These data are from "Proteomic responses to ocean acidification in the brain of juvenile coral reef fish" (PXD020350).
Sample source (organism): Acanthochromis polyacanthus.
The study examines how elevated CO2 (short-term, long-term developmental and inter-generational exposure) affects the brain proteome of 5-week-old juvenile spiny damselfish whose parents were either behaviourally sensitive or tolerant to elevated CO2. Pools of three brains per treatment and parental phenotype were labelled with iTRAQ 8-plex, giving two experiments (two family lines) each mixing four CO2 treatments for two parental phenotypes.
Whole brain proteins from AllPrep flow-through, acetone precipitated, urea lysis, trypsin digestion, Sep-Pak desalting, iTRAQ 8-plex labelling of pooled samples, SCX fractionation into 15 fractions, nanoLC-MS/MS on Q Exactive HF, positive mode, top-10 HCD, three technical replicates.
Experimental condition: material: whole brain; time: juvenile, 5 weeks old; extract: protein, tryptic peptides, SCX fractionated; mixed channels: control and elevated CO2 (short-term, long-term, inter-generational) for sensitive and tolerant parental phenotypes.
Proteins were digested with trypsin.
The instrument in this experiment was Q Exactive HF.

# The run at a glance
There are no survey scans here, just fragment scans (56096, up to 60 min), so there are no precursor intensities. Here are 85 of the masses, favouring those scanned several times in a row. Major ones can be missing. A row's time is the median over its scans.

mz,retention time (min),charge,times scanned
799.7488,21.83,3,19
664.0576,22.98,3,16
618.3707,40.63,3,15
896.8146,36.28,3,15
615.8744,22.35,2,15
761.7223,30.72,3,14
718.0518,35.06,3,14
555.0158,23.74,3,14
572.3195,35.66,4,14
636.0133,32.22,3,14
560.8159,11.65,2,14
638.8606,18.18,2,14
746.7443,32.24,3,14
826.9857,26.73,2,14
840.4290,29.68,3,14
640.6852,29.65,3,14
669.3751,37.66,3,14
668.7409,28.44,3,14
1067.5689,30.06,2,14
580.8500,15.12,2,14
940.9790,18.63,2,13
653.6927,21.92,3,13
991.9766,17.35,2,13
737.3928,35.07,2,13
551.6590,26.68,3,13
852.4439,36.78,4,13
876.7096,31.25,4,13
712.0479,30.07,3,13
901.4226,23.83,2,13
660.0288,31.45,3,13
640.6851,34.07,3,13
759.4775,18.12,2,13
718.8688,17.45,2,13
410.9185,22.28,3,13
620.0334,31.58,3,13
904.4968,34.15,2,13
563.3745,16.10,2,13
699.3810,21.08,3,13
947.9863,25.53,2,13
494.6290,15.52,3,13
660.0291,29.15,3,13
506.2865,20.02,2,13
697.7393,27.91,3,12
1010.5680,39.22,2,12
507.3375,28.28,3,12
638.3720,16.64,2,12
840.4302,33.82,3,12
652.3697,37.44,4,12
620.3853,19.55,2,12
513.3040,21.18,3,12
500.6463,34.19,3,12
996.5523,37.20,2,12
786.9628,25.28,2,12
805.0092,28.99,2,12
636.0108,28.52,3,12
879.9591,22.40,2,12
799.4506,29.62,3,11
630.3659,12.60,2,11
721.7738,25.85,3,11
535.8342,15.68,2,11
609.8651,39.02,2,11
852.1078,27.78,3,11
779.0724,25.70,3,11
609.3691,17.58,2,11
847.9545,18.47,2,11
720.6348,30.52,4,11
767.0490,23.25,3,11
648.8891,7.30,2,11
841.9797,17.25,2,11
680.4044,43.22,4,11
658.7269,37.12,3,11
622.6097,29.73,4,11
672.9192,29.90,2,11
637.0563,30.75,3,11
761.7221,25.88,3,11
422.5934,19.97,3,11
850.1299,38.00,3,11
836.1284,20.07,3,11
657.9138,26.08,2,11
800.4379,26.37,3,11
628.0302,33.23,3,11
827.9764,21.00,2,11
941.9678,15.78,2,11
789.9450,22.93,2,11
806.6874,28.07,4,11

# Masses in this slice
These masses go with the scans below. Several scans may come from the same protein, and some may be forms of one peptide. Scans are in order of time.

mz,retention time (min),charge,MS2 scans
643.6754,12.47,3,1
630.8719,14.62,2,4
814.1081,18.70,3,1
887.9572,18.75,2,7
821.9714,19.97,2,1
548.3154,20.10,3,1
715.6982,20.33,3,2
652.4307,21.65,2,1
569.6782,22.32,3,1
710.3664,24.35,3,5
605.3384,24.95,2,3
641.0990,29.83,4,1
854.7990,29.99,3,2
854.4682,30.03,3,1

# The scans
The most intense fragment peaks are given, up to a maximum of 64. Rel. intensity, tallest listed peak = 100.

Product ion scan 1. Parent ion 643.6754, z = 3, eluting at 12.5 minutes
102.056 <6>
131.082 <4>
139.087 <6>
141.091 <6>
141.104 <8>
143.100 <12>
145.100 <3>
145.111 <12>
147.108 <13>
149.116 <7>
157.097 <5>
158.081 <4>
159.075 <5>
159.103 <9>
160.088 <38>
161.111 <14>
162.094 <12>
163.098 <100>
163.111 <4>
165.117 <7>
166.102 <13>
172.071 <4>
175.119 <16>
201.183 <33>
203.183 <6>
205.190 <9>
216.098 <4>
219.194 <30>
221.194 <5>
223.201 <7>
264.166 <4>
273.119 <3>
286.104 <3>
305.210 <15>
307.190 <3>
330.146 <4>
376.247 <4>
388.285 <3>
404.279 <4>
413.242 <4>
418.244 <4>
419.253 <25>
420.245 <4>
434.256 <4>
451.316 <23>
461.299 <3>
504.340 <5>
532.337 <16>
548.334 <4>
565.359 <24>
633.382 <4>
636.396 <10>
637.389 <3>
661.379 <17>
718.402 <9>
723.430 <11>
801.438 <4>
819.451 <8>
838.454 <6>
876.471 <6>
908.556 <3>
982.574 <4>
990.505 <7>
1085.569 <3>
Call: [iTRAQ8plex]-NLEGTGNTDSANK[iTRAQ8plex]
Probability: 99%
Competing matches: none close
From: Ran-specific GTPase-activating protein (A0A3Q1F9X8)
Matched peaks: imm(E) at 102.06, GTG internal at 216.10, TGN internal at 273.12, cleaved tag at 305.21, b_1 at 419.25, y_1 at 451.32, a_2 at 504.34, b_2 at 532.34, y_2-NH3 at 548.33, y_2 at 565.36, a_3 at 633.38, y_3 at 636.40, b_3 at 661.38, b_4 at 718.40, y_4 at 723.43, b_5-H2O at 801.44, b_5 at 819.45, y_5 at 838.45, b_6 at 876.47, b_7 at 990.51

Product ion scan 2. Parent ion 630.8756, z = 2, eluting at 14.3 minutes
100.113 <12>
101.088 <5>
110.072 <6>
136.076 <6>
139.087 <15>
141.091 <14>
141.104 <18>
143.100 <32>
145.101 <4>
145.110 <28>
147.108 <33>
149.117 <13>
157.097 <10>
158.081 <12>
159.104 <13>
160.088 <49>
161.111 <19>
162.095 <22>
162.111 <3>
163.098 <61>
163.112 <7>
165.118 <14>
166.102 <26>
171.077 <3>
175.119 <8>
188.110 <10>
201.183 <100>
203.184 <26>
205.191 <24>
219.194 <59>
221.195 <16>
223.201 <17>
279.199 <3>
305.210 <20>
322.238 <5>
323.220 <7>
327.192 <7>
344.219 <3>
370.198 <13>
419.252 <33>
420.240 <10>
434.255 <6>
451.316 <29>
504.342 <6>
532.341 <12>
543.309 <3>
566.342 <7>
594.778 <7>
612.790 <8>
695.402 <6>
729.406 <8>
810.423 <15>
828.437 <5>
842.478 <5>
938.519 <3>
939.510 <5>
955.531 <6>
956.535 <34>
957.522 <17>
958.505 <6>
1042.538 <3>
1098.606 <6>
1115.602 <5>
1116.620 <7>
Call: not identified

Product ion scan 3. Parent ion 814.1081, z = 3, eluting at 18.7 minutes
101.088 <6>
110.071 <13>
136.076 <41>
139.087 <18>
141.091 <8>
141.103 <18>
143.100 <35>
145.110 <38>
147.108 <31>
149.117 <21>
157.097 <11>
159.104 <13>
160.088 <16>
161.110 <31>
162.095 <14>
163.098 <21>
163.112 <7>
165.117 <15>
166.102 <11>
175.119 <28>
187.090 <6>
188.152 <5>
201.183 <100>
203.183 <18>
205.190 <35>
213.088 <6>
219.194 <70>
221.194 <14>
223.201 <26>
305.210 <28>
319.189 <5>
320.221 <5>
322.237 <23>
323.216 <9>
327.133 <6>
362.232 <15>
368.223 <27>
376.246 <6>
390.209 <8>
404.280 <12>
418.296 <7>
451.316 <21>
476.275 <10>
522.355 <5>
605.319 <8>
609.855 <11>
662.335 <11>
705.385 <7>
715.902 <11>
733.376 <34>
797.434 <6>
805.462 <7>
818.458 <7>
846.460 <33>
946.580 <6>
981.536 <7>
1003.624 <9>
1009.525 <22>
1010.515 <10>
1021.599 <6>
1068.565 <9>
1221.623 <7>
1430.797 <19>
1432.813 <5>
Call: not identified

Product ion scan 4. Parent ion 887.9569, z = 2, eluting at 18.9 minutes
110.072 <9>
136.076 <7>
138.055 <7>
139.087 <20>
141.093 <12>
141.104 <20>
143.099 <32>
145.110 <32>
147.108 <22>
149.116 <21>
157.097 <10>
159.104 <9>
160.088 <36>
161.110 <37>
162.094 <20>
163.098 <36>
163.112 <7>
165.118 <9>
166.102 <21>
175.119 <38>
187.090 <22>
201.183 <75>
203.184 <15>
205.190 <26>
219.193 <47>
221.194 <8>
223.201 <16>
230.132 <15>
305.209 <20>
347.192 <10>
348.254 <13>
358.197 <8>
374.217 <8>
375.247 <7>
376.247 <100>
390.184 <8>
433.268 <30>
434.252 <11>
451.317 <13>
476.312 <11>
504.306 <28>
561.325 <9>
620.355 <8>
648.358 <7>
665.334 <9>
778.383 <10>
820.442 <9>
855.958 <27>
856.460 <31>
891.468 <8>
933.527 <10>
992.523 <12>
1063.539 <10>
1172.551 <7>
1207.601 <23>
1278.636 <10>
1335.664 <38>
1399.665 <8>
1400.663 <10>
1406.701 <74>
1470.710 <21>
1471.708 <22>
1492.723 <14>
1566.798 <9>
Call: unassigned

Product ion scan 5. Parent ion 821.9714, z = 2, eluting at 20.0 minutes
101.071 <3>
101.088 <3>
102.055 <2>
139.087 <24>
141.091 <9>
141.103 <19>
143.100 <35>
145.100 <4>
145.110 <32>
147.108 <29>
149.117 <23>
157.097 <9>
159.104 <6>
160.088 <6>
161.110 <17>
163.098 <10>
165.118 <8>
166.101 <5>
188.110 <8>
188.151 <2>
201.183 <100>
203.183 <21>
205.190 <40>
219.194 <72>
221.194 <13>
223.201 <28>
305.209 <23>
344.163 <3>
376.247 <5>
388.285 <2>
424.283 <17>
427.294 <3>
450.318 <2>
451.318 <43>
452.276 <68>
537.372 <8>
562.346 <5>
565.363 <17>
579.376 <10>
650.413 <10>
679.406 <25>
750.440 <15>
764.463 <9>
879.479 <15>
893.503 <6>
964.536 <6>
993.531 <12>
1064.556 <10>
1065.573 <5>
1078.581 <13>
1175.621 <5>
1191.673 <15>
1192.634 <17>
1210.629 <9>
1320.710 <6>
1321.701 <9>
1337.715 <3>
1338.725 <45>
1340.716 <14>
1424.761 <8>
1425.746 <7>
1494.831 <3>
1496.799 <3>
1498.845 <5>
Call: [iTRAQ8plex]-FLNAENAQK[iTRAQ8plex]
Probability: 99%
Competing matches: none close
From: Ran-specific GTPase-activating protein (A0A3Q1F9X8)
Matched peaks: imm(Q) at 101.07, imm(E) at 102.06, a_1 at 424.28, y_1 at 451.32, b_1 at 452.28, a_2 at 537.37, y_2-NH3 at 562.35, b_2 at 565.36, y_2 at 579.38, y_3 at 650.41, b_3 at 679.41, b_4 at 750.44, y_4 at 764.46, b_5 at 879.48, y_5 at 893.50, y_6 at 964.54, b_6 at 993.53, b_7 at 1064.56, y_7 at 1078.58, b_8-NH3 at 1175.62, y_8 at 1191.67, b_8 at 1192.63

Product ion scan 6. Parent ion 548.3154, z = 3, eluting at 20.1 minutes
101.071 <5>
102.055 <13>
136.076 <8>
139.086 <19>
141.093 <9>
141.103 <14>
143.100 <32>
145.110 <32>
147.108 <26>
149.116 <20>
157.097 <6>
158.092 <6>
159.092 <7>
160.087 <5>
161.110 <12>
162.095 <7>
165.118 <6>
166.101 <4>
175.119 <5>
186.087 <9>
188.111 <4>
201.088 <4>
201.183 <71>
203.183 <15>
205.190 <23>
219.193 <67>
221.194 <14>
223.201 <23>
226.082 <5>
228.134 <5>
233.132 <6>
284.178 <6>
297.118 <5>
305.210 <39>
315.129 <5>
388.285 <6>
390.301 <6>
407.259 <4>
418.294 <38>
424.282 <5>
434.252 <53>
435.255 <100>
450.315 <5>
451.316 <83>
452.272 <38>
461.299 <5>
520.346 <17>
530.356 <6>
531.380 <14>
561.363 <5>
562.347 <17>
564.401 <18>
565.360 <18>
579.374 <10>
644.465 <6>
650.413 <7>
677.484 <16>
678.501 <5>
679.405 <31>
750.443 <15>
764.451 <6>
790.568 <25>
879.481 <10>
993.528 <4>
Same neutral mass as scan 5, in a different charge state and at about the same time. The peaks in common include that scan's b_3, b_4, b_5, b_6, y_1, y_2, y_3 and y_4.
Call: [iTRAQ8plex]-FLNAENAQK[iTRAQ8plex]
Probability: 99%
Competing matches: none close
From: Ran-specific GTPase-activating protein (A0A3Q1F9X8)
Matched peaks: imm(Q) at 101.07, imm(E) at 102.06, cleaved tag at 305.21, a_1 at 424.28, y_1 at 451.32, y_2-H2O at 561.36, y_2-NH3 at 562.35, b_2 at 565.36, y_2 at 579.37, y_3 at 650.41, b_3 at 679.41, b_4 at 750.44, y_4 at 764.45, b_5 at 879.48, b_6 at 993.53

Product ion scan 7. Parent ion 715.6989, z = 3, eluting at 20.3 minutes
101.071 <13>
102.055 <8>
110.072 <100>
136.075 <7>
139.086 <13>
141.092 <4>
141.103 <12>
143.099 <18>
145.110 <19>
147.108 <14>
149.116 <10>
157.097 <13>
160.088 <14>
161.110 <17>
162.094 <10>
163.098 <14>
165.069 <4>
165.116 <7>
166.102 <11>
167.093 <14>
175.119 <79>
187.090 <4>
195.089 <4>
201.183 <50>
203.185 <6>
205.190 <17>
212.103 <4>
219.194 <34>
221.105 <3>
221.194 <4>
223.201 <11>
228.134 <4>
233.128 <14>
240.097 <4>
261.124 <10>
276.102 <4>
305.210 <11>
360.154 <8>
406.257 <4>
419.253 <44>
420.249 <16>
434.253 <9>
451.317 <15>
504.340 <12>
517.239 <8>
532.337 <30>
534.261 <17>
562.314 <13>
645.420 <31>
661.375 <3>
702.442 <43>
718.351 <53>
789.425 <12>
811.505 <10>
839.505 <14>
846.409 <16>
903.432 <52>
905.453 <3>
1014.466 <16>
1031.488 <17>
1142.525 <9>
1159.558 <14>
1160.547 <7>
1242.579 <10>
Call: [iTRAQ8plex]-NILGHM[Oxidation]QQGGAPSPFDR
Probability: 99%
Competing matches: none close
From: Phosphofructokinase domain-containing protein (A0A3Q1G0C7)
Matched peaks: imm(Q) at 101.07, imm(H) at 110.07, GH-CO internal at 167.09, y_1 at 175.12, GH internal at 195.09, M[Oxidation]Q internal at 276.10, cleaved tag at 305.21, PFD internal at 360.15, b_1 at 419.25, b_5 2+ at 420.25, a_2 at 504.34, y_4-NH3 at 517.24, b_2 at 532.34, y_4 at 534.26, b_3 at 645.42, b_4 at 702.44, y_6 at 718.35, a_5 at 811.51, b_5 at 839.51, y_8 at 846.41, y_9 at 903.43, y_10-NH3 at 1014.47, y_10 at 1031.49, y_11-NH3 at 1142.53, y_11 at 1159.56, y_12-CH4SO at 1242.58

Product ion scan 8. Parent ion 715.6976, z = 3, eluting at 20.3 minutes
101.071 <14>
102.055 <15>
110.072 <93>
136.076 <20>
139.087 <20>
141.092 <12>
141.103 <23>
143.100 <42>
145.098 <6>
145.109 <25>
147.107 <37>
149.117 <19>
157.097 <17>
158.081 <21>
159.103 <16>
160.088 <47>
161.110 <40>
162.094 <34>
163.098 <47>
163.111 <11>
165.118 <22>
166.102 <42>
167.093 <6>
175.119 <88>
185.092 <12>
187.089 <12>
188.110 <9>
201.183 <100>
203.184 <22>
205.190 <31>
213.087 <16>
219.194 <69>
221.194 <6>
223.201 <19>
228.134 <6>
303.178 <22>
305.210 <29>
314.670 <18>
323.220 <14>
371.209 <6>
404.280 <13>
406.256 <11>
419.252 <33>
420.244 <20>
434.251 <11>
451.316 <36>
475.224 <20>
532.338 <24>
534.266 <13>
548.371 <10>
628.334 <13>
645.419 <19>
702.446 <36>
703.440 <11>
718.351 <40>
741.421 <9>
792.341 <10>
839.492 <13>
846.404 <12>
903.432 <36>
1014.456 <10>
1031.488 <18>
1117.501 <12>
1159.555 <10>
The same precursor as scan 7 and at about the same time. The peaks in common include that scan's b_5, y_1, y_4, y_6, y_8, y_9, y_10 and y_11.
Call: [iTRAQ8plex]-NILGHM[Oxidation]QQGGAPSPFDR
Probability: 99%
Competing matches: none close
From: Phosphofructokinase domain-containing protein (A0A3Q1G0C7)
Matched peaks: imm(Q) at 101.07, imm(H) at 110.07, y_1 at 175.12, cleaved tag at 305.21, b_1 at 419.25, b_2 at 532.34, y_4 at 534.27, b_3 at 645.42, b_4 at 702.45, y_6 at 718.35, b_5 at 839.49, y_8 at 846.40, y_9 at 903.43, y_10-NH3 at 1014.46, y_10 at 1031.49, y_11 at 1159.56

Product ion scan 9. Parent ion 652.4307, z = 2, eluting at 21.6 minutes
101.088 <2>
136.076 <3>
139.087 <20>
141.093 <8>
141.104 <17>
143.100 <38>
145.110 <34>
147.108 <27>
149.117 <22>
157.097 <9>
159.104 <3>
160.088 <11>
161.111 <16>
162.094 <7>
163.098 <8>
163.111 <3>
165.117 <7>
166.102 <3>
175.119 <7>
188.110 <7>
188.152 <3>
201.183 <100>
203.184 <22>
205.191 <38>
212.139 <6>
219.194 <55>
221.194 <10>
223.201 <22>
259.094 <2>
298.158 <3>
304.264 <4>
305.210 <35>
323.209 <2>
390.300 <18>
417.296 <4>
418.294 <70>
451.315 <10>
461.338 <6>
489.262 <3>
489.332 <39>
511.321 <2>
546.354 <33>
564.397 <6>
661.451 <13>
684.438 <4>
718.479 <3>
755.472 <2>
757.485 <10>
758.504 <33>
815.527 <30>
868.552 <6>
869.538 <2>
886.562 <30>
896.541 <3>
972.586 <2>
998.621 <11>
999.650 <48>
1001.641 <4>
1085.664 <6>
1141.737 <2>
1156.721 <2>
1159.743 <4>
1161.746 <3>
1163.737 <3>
Call: [iTRAQ8plex]-LAGPPK[iTRAQ8plex]L
Probability: 98%
Competing matches: none close
From: NADH dehydrogenase [ubiquinone] 1 alpha subcomplex subunit 11 (A0A3Q1EE79)
Matched peaks: cleaved tag at 305.21, a_1 at 390.30, b_1 at 418.29, a_2 at 461.34, b_2 at 489.33, b_3 at 546.35, y_2 at 564.40, y_3 at 661.45, y_4 at 758.50, y_5 at 815.53, y_6-NH3 at 869.54, y_6 at 886.56

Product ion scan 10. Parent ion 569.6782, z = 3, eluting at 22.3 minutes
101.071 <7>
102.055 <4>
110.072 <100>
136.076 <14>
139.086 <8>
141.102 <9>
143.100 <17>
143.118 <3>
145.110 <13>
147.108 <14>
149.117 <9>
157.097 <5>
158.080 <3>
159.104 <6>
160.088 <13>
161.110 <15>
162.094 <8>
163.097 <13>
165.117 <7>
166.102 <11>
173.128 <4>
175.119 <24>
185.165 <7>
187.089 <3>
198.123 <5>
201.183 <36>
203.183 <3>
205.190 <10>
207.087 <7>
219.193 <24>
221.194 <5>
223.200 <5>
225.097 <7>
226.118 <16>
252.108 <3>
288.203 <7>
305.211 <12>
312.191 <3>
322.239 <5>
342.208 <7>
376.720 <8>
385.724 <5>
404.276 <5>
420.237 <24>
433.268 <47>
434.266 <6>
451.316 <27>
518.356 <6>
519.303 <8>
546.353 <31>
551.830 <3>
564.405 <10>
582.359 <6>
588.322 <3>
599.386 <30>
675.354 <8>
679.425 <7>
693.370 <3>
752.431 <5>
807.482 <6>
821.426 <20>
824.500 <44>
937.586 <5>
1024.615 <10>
Call: [iTRAQ8plex]-QIHSLPQPTLLR
Probability: 99%
Competing matches: none close
From: Protein farnesyltransferase subunit beta (A0A3Q1H9Y2)
Matched peaks: imm(Q) at 101.07, imm(H) at 110.07, y_1 at 175.12, PQ-CO internal at 198.12, HS-H2O internal at 207.09, HS internal at 225.10, PQ internal at 226.12, y_2 at 288.20, cleaved tag at 305.21, PTL internal at 312.19, b_3 2+ at 342.21, b_4-H2O 2+ at 376.72, b_4 2+ at 385.72, b_1 at 433.27, a_2 at 518.36, b_2 at 546.35, y_5-NH3 at 582.36, y_5 at 599.39, b_4-H2O at 752.43, y_7-NH3 at 807.48, y_7 at 824.50, y_8 at 937.59, y_9 at 1024.62

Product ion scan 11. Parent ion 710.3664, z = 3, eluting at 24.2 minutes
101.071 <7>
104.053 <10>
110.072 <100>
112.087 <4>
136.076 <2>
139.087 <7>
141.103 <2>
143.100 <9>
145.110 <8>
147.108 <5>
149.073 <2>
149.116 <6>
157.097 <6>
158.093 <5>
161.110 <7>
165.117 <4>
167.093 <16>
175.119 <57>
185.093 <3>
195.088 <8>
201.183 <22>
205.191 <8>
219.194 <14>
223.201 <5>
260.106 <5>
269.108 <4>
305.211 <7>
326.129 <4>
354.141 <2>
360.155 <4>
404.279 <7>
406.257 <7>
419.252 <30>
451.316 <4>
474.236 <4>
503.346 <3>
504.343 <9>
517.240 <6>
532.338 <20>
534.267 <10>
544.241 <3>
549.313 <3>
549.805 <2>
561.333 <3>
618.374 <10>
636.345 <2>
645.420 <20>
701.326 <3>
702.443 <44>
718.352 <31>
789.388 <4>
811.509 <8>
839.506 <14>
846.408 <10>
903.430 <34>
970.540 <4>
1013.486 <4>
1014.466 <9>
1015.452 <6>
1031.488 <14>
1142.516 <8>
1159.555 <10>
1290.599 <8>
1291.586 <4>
Compared with scan 8, the neutral mass is about 15.99 Da lighter. The peaks in common include scan 8's b_5, y_1, y_4, y_6, y_8, y_9, y_10 and y_11.
Call: [iTRAQ8plex]-NILGHMQQGGAPSPFDR
Probability: 99%
Competing matches: none close
From: Phosphofructokinase domain-containing protein (A0A3Q1G0C7)
Matched peaks: imm(Q) at 101.07, imm(M) at 104.05, imm(H) at 110.07, imm(R-NH3) at 112.09, PS-CO internal at 157.10, y_1-NH3 at 158.09, GH-CO internal at 167.09, y_1 at 175.12, PS internal at 185.09, GH internal at 195.09, MQ internal at 260.11, HM internal at 269.11, cleaved tag at 305.21, GHM internal at 326.13, PFD internal at 360.16, b_1 at 419.25, a_2 at 504.34, y_4-NH3 at 517.24, b_2 at 532.34, y_4 at 534.27, PSPFD internal at 544.24, b_7 2+ at 549.81, b_3 at 645.42, y_6-NH3 at 701.33, b_4 at 702.44, y_6 at 718.35, y_7 at 789.39, a_5 at 811.51, b_5 at 839.51, y_8 at 846.41, y_9 at 903.43, b_6 at 970.54, y_10-H2O at 1013.49, y_10-NH3 at 1014.47, y_10 at 1031.49, y_11-NH3 at 1142.52, y_11 at 1159.56, y_12 at 1290.60

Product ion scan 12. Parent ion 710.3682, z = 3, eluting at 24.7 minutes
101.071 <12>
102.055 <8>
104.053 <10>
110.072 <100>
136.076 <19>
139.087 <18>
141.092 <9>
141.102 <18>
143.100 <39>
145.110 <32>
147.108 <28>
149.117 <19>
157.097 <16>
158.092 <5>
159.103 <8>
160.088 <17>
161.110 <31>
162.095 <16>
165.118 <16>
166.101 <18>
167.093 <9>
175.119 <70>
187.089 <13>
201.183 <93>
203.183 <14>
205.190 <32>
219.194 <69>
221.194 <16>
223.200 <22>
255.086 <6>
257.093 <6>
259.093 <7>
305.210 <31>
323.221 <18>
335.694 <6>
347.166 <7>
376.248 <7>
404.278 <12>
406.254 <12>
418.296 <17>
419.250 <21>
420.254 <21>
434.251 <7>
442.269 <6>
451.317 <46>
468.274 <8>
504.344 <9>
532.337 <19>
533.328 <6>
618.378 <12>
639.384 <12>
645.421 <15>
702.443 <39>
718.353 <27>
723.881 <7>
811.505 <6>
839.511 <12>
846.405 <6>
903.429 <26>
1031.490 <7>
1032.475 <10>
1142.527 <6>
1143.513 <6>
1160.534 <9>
The same precursor as scan 11 and at about the same time. Recurring here: scan 11's b_3, b_4, b_5, y_1, y_6, y_8, y_9 and y_10.
Call: [iTRAQ8plex]-NILGHMQQGGAPSPFDR
Probability: 99%
Competing matches: none close
From: Phosphofructokinase domain-containing protein (A0A3Q1G0C7)
Matched peaks: imm(Q) at 101.07, imm(M) at 104.05, imm(H) at 110.07, y_1-NH3 at 158.09, y_1 at 175.12, cleaved tag at 305.21, b_1 at 419.25, b_5 2+ at 420.25, a_2 at 504.34, b_2 at 532.34, b_3 at 645.42, b_4 at 702.44, y_6 at 718.35, a_5 at 811.51, b_5 at 839.51, y_8 at 846.41, y_9 at 903.43, y_10 at 1031.49, y_11-NH3 at 1142.53

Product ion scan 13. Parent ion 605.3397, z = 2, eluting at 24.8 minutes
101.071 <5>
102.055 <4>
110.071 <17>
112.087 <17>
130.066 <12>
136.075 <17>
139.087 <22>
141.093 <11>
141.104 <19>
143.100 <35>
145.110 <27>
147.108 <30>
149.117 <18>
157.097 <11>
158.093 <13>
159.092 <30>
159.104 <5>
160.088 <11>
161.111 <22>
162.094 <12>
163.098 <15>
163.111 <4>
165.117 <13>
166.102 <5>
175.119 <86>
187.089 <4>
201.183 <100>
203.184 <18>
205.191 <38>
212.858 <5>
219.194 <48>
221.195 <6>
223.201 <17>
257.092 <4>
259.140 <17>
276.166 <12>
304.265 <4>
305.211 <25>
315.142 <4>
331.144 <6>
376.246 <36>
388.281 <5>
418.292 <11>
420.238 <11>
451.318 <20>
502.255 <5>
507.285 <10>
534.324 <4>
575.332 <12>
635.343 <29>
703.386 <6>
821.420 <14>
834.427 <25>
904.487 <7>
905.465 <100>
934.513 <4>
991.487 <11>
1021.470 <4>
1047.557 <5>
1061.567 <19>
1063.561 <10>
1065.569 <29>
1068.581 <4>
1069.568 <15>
Call: [iTRAQ8plex]-AMQWITR
Probability: 99%
Competing matches: none close
From: Phosphofructokinase domain-containing protein (A0A3Q1G0C7)
Matched peaks: imm(Q) at 101.07, imm(R-NH3) at 112.09, y_1-NH3 at 158.09, imm(W) at 159.09, y_1 at 175.12, y_2-NH3 at 259.14, y_2 at 276.17, cleaved tag at 305.21, b_1 at 376.25, b_2 at 507.29, y_4 at 575.33, b_3 at 635.34, y_5 at 703.39, b_4 at 821.42, y_6 at 834.43, b_5 at 934.51

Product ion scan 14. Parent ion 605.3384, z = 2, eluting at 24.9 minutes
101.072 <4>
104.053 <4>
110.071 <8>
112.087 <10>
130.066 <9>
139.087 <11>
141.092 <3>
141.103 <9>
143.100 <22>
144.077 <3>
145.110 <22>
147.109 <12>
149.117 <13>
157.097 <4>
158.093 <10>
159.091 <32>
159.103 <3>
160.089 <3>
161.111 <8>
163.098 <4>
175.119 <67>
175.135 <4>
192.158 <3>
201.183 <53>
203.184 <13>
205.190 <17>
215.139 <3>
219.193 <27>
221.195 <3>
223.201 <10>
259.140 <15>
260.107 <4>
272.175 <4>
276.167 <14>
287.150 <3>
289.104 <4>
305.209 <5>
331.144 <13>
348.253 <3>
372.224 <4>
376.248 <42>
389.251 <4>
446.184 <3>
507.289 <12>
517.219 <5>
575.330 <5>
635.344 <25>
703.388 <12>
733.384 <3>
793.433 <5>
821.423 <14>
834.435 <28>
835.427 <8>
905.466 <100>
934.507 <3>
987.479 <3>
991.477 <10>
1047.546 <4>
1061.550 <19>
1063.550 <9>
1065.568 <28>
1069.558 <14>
Same precursor as scan 13 and at about the same time. The peaks in common include that scan's b_3, b_4, b_5, y_1, y_2, y_4, y_5 and y_6.
Call: [iTRAQ8plex]-AMQWITR
Probability: 99%
Competing matches: none close
From: Phosphofructokinase domain-containing protein (A0A3Q1G0C7)
Matched peaks: imm(Q) at 101.07, imm(M) at 104.05, imm(R-NH3) at 112.09, y_1-NH3 at 158.09, imm(W) at 159.09, y_1 at 175.12, y_2-NH3 at 259.14, y_2 at 276.17, a_1 at 348.25, y_3-NH3 at 372.22, b_1 at 376.25, y_3 at 389.25, MQW internal at 446.18, b_2 at 507.29, y_4 at 575.33, b_3 at 635.34, y_5 at 703.39, a_4 at 793.43, b_4 at 821.42, y_6 at 834.44, b_5 at 934.51

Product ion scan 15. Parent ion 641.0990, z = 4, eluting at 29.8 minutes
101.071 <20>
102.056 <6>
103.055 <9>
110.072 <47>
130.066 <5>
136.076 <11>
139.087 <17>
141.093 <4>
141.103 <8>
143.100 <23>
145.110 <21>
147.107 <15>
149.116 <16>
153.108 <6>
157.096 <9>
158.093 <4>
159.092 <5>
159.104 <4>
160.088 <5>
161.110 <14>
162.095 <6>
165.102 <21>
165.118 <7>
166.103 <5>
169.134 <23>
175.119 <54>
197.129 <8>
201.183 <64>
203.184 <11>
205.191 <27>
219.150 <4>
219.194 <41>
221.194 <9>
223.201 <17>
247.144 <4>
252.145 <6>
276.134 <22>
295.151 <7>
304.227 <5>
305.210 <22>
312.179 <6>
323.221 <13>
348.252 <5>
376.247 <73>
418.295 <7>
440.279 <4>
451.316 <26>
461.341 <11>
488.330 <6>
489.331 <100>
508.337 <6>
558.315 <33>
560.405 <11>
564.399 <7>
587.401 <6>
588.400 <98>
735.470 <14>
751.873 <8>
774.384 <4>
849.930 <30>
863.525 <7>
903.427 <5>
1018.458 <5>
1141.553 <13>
Call: [iTRAQ8plex]-ALVFQPVSQLRDETDFVHR
Probability: 99%
Competing matches: none close
From: Phosphofructokinase domain-containing protein (A0A3Q1G0C7)
Matched peaks: imm(Q) at 101.07, imm(E) at 102.06, imm(H) at 110.07, y_1-NH3 at 158.09, PV-CO internal at 169.13, y_1 at 175.12, PV internal at 197.13, VF-CO internal at 219.15, VF internal at 247.14, FQ internal at 276.13, y_2-NH3 at 295.15, cleaved tag at 305.21, y_2 at 312.18, a_1 at 348.25, b_1 at 376.25, a_2 at 461.34, b_2 at 489.33, y_4 at 558.32, a_3 at 560.41, b_3 at 588.40, b_4 at 735.47, y_12 2+ at 751.87, y_6 at 774.38, y_14 2+ at 849.93, b_5 at 863.53, y_7 at 903.43, y_8 at 1018.46

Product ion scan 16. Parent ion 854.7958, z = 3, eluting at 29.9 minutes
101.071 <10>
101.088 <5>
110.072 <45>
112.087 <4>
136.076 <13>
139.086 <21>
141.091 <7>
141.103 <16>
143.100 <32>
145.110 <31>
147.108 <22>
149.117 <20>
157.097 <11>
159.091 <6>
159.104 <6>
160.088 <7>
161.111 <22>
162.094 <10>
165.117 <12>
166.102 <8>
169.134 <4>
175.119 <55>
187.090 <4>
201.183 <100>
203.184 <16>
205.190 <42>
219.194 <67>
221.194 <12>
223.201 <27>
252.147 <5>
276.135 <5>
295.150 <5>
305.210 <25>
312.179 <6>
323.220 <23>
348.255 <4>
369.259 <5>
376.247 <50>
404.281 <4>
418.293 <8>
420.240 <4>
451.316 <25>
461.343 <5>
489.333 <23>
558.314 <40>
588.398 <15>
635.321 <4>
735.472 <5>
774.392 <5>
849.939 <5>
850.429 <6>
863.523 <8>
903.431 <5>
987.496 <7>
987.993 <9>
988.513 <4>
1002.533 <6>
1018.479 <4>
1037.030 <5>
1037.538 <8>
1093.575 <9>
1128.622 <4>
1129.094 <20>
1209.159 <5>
Call: [iTRAQ8plex]-ALVFQPVSQLRDETDFVHR isolated at M+1
Probability: 99%
Competing matches: none close
From: Phosphofructokinase domain-containing protein (A0A3Q1G0C7)
Matched peaks: imm(Q) at 101.07, imm(H) at 110.07, imm(R-NH3) at 112.09, y_1 at 175.12, y_2-NH3 at 295.15, y_2 at 312.18, a_1 at 348.26, b_1 at 376.25, a_2 at 461.34, b_2 at 489.33, y_4 at 558.31, b_3 at 588.40, y_10-H2O 2+ at 635.32, b_4 at 735.47, y_6 at 774.39, y_14 2+ at 849.94, b_5 at 863.52, y_7 at 903.43, y_16 2+ at 987.50, y_16 2+ isotope at 987.99, b_15 2+ at 1002.53, y_8 at 1018.48, y_17 2+ at 1037.03, y_17 2+ isotope at 1037.54, y_18 2+ at 1093.58

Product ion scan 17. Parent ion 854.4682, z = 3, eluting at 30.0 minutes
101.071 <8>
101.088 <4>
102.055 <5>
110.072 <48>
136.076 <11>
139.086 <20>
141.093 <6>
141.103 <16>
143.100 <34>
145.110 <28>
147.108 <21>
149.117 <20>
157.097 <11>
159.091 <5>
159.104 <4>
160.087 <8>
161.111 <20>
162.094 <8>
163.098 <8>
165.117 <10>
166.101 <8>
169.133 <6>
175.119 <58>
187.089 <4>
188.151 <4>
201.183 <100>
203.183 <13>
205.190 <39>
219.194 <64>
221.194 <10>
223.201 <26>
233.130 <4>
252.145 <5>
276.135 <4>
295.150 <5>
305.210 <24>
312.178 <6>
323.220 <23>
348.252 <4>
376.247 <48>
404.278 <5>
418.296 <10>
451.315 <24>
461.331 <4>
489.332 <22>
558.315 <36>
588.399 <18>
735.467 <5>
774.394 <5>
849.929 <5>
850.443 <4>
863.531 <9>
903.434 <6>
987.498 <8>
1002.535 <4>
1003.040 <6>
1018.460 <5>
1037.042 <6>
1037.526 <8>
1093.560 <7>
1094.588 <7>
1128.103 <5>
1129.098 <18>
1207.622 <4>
Same neutral mass as scan 15, in a different charge state and at about the same time. Recurring here: scan 15's b_5, y_1, y_2, y_4, y_6, y_7, y_8 and y_14 2+.
Call: [iTRAQ8plex]-ALVFQPVSQLRDETDFVHR
Probability: 90%
Competing matches: none close
From: Phosphofructokinase domain-containing protein (A0A3Q1G0C7)
Matched peaks: imm(Q) at 101.07, imm(E) at 102.06, imm(H) at 110.07, y_1 at 175.12, y_2-NH3 at 295.15, cleaved tag at 305.21, y_2 at 312.18, a_1 at 348.25, b_1 at 376.25, a_2 at 461.33, b_2 at 489.33, y_4 at 558.32, b_3 at 588.40, b_4 at 735.47, y_6 at 774.39, y_14 2+ at 849.93, b_5 at 863.53, y_7 at 903.43, y_16 2+ at 987.50, b_15 2+ at 1002.54, b_15 2+ isotope at 1003.04, y_8 at 1018.46, y_17 2+ at 1037.04, y_18 2+ at 1093.56

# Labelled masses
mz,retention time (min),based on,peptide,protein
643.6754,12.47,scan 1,[iTRAQ8plex]-NLEGTGNTDSANK[iTRAQ8plex],Ran-specific GTPase-activating protein (A0A3Q1F9X8)
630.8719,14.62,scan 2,unlabelled,-
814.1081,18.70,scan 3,unlabelled,-
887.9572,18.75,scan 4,unlabelled,-
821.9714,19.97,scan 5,[iTRAQ8plex]-FLNAENAQK[iTRAQ8plex],Ran-specific GTPase-activating protein (A0A3Q1F9X8)
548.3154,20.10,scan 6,[iTRAQ8plex]-FLNAENAQK[iTRAQ8plex],Ran-specific GTPase-activating protein (A0A3Q1F9X8)
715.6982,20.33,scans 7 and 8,[iTRAQ8plex]-NILGHM[Oxidation]QQGGAPSPFDR,Phosphofructokinase domain-containing protein (A0A3Q1G0C7)
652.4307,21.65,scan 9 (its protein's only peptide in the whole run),[iTRAQ8plex]-LAGPPK[iTRAQ8plex]L,NADH dehydrogenase [ubiquinone] 1 alpha subcomplex subunit 11 (A0A3Q1EE79) (rests on one peptide)
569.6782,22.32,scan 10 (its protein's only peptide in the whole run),[iTRAQ8plex]-QIHSLPQPTLLR,Protein farnesyltransferase subunit beta (A0A3Q1H9Y2) (rests on one peptide)
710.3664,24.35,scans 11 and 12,[iTRAQ8plex]-NILGHMQQGGAPSPFDR,Phosphofructokinase domain-containing protein (A0A3Q1G0C7)
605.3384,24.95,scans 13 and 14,[iTRAQ8plex]-AMQWITR,Phosphofructokinase domain-containing protein (A0A3Q1G0C7)
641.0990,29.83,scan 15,[iTRAQ8plex]-ALVFQPVSQLRDETDFVHR,Phosphofructokinase domain-containing protein (A0A3Q1G0C7)
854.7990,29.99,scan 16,[iTRAQ8plex]-ALVFQPVSQLRDETDFVHR isolated at M+1,Phosphofructokinase domain-containing protein (A0A3Q1G0C7)
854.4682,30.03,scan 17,[iTRAQ8plex]-ALVFQPVSQLRDETDFVHR,Phosphofructokinase domain-containing protein (A0A3Q1G0C7)

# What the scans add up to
- Scans 1, 5 and 6: 2 peptides of Ran-specific GTPase-activating protein (A0A3Q1F9X8). These scans cover residues 141-149 and 164-176 of its 218 residues.
- Scans 7, 8, 11, 12, 13, 14, 15, 16 and 17: 3 peptides of Phosphofructokinase domain-containing protein (A0A3Q1G0C7). These scans cover residues 85-101, 111-117 and 143-161 of its 210 residues.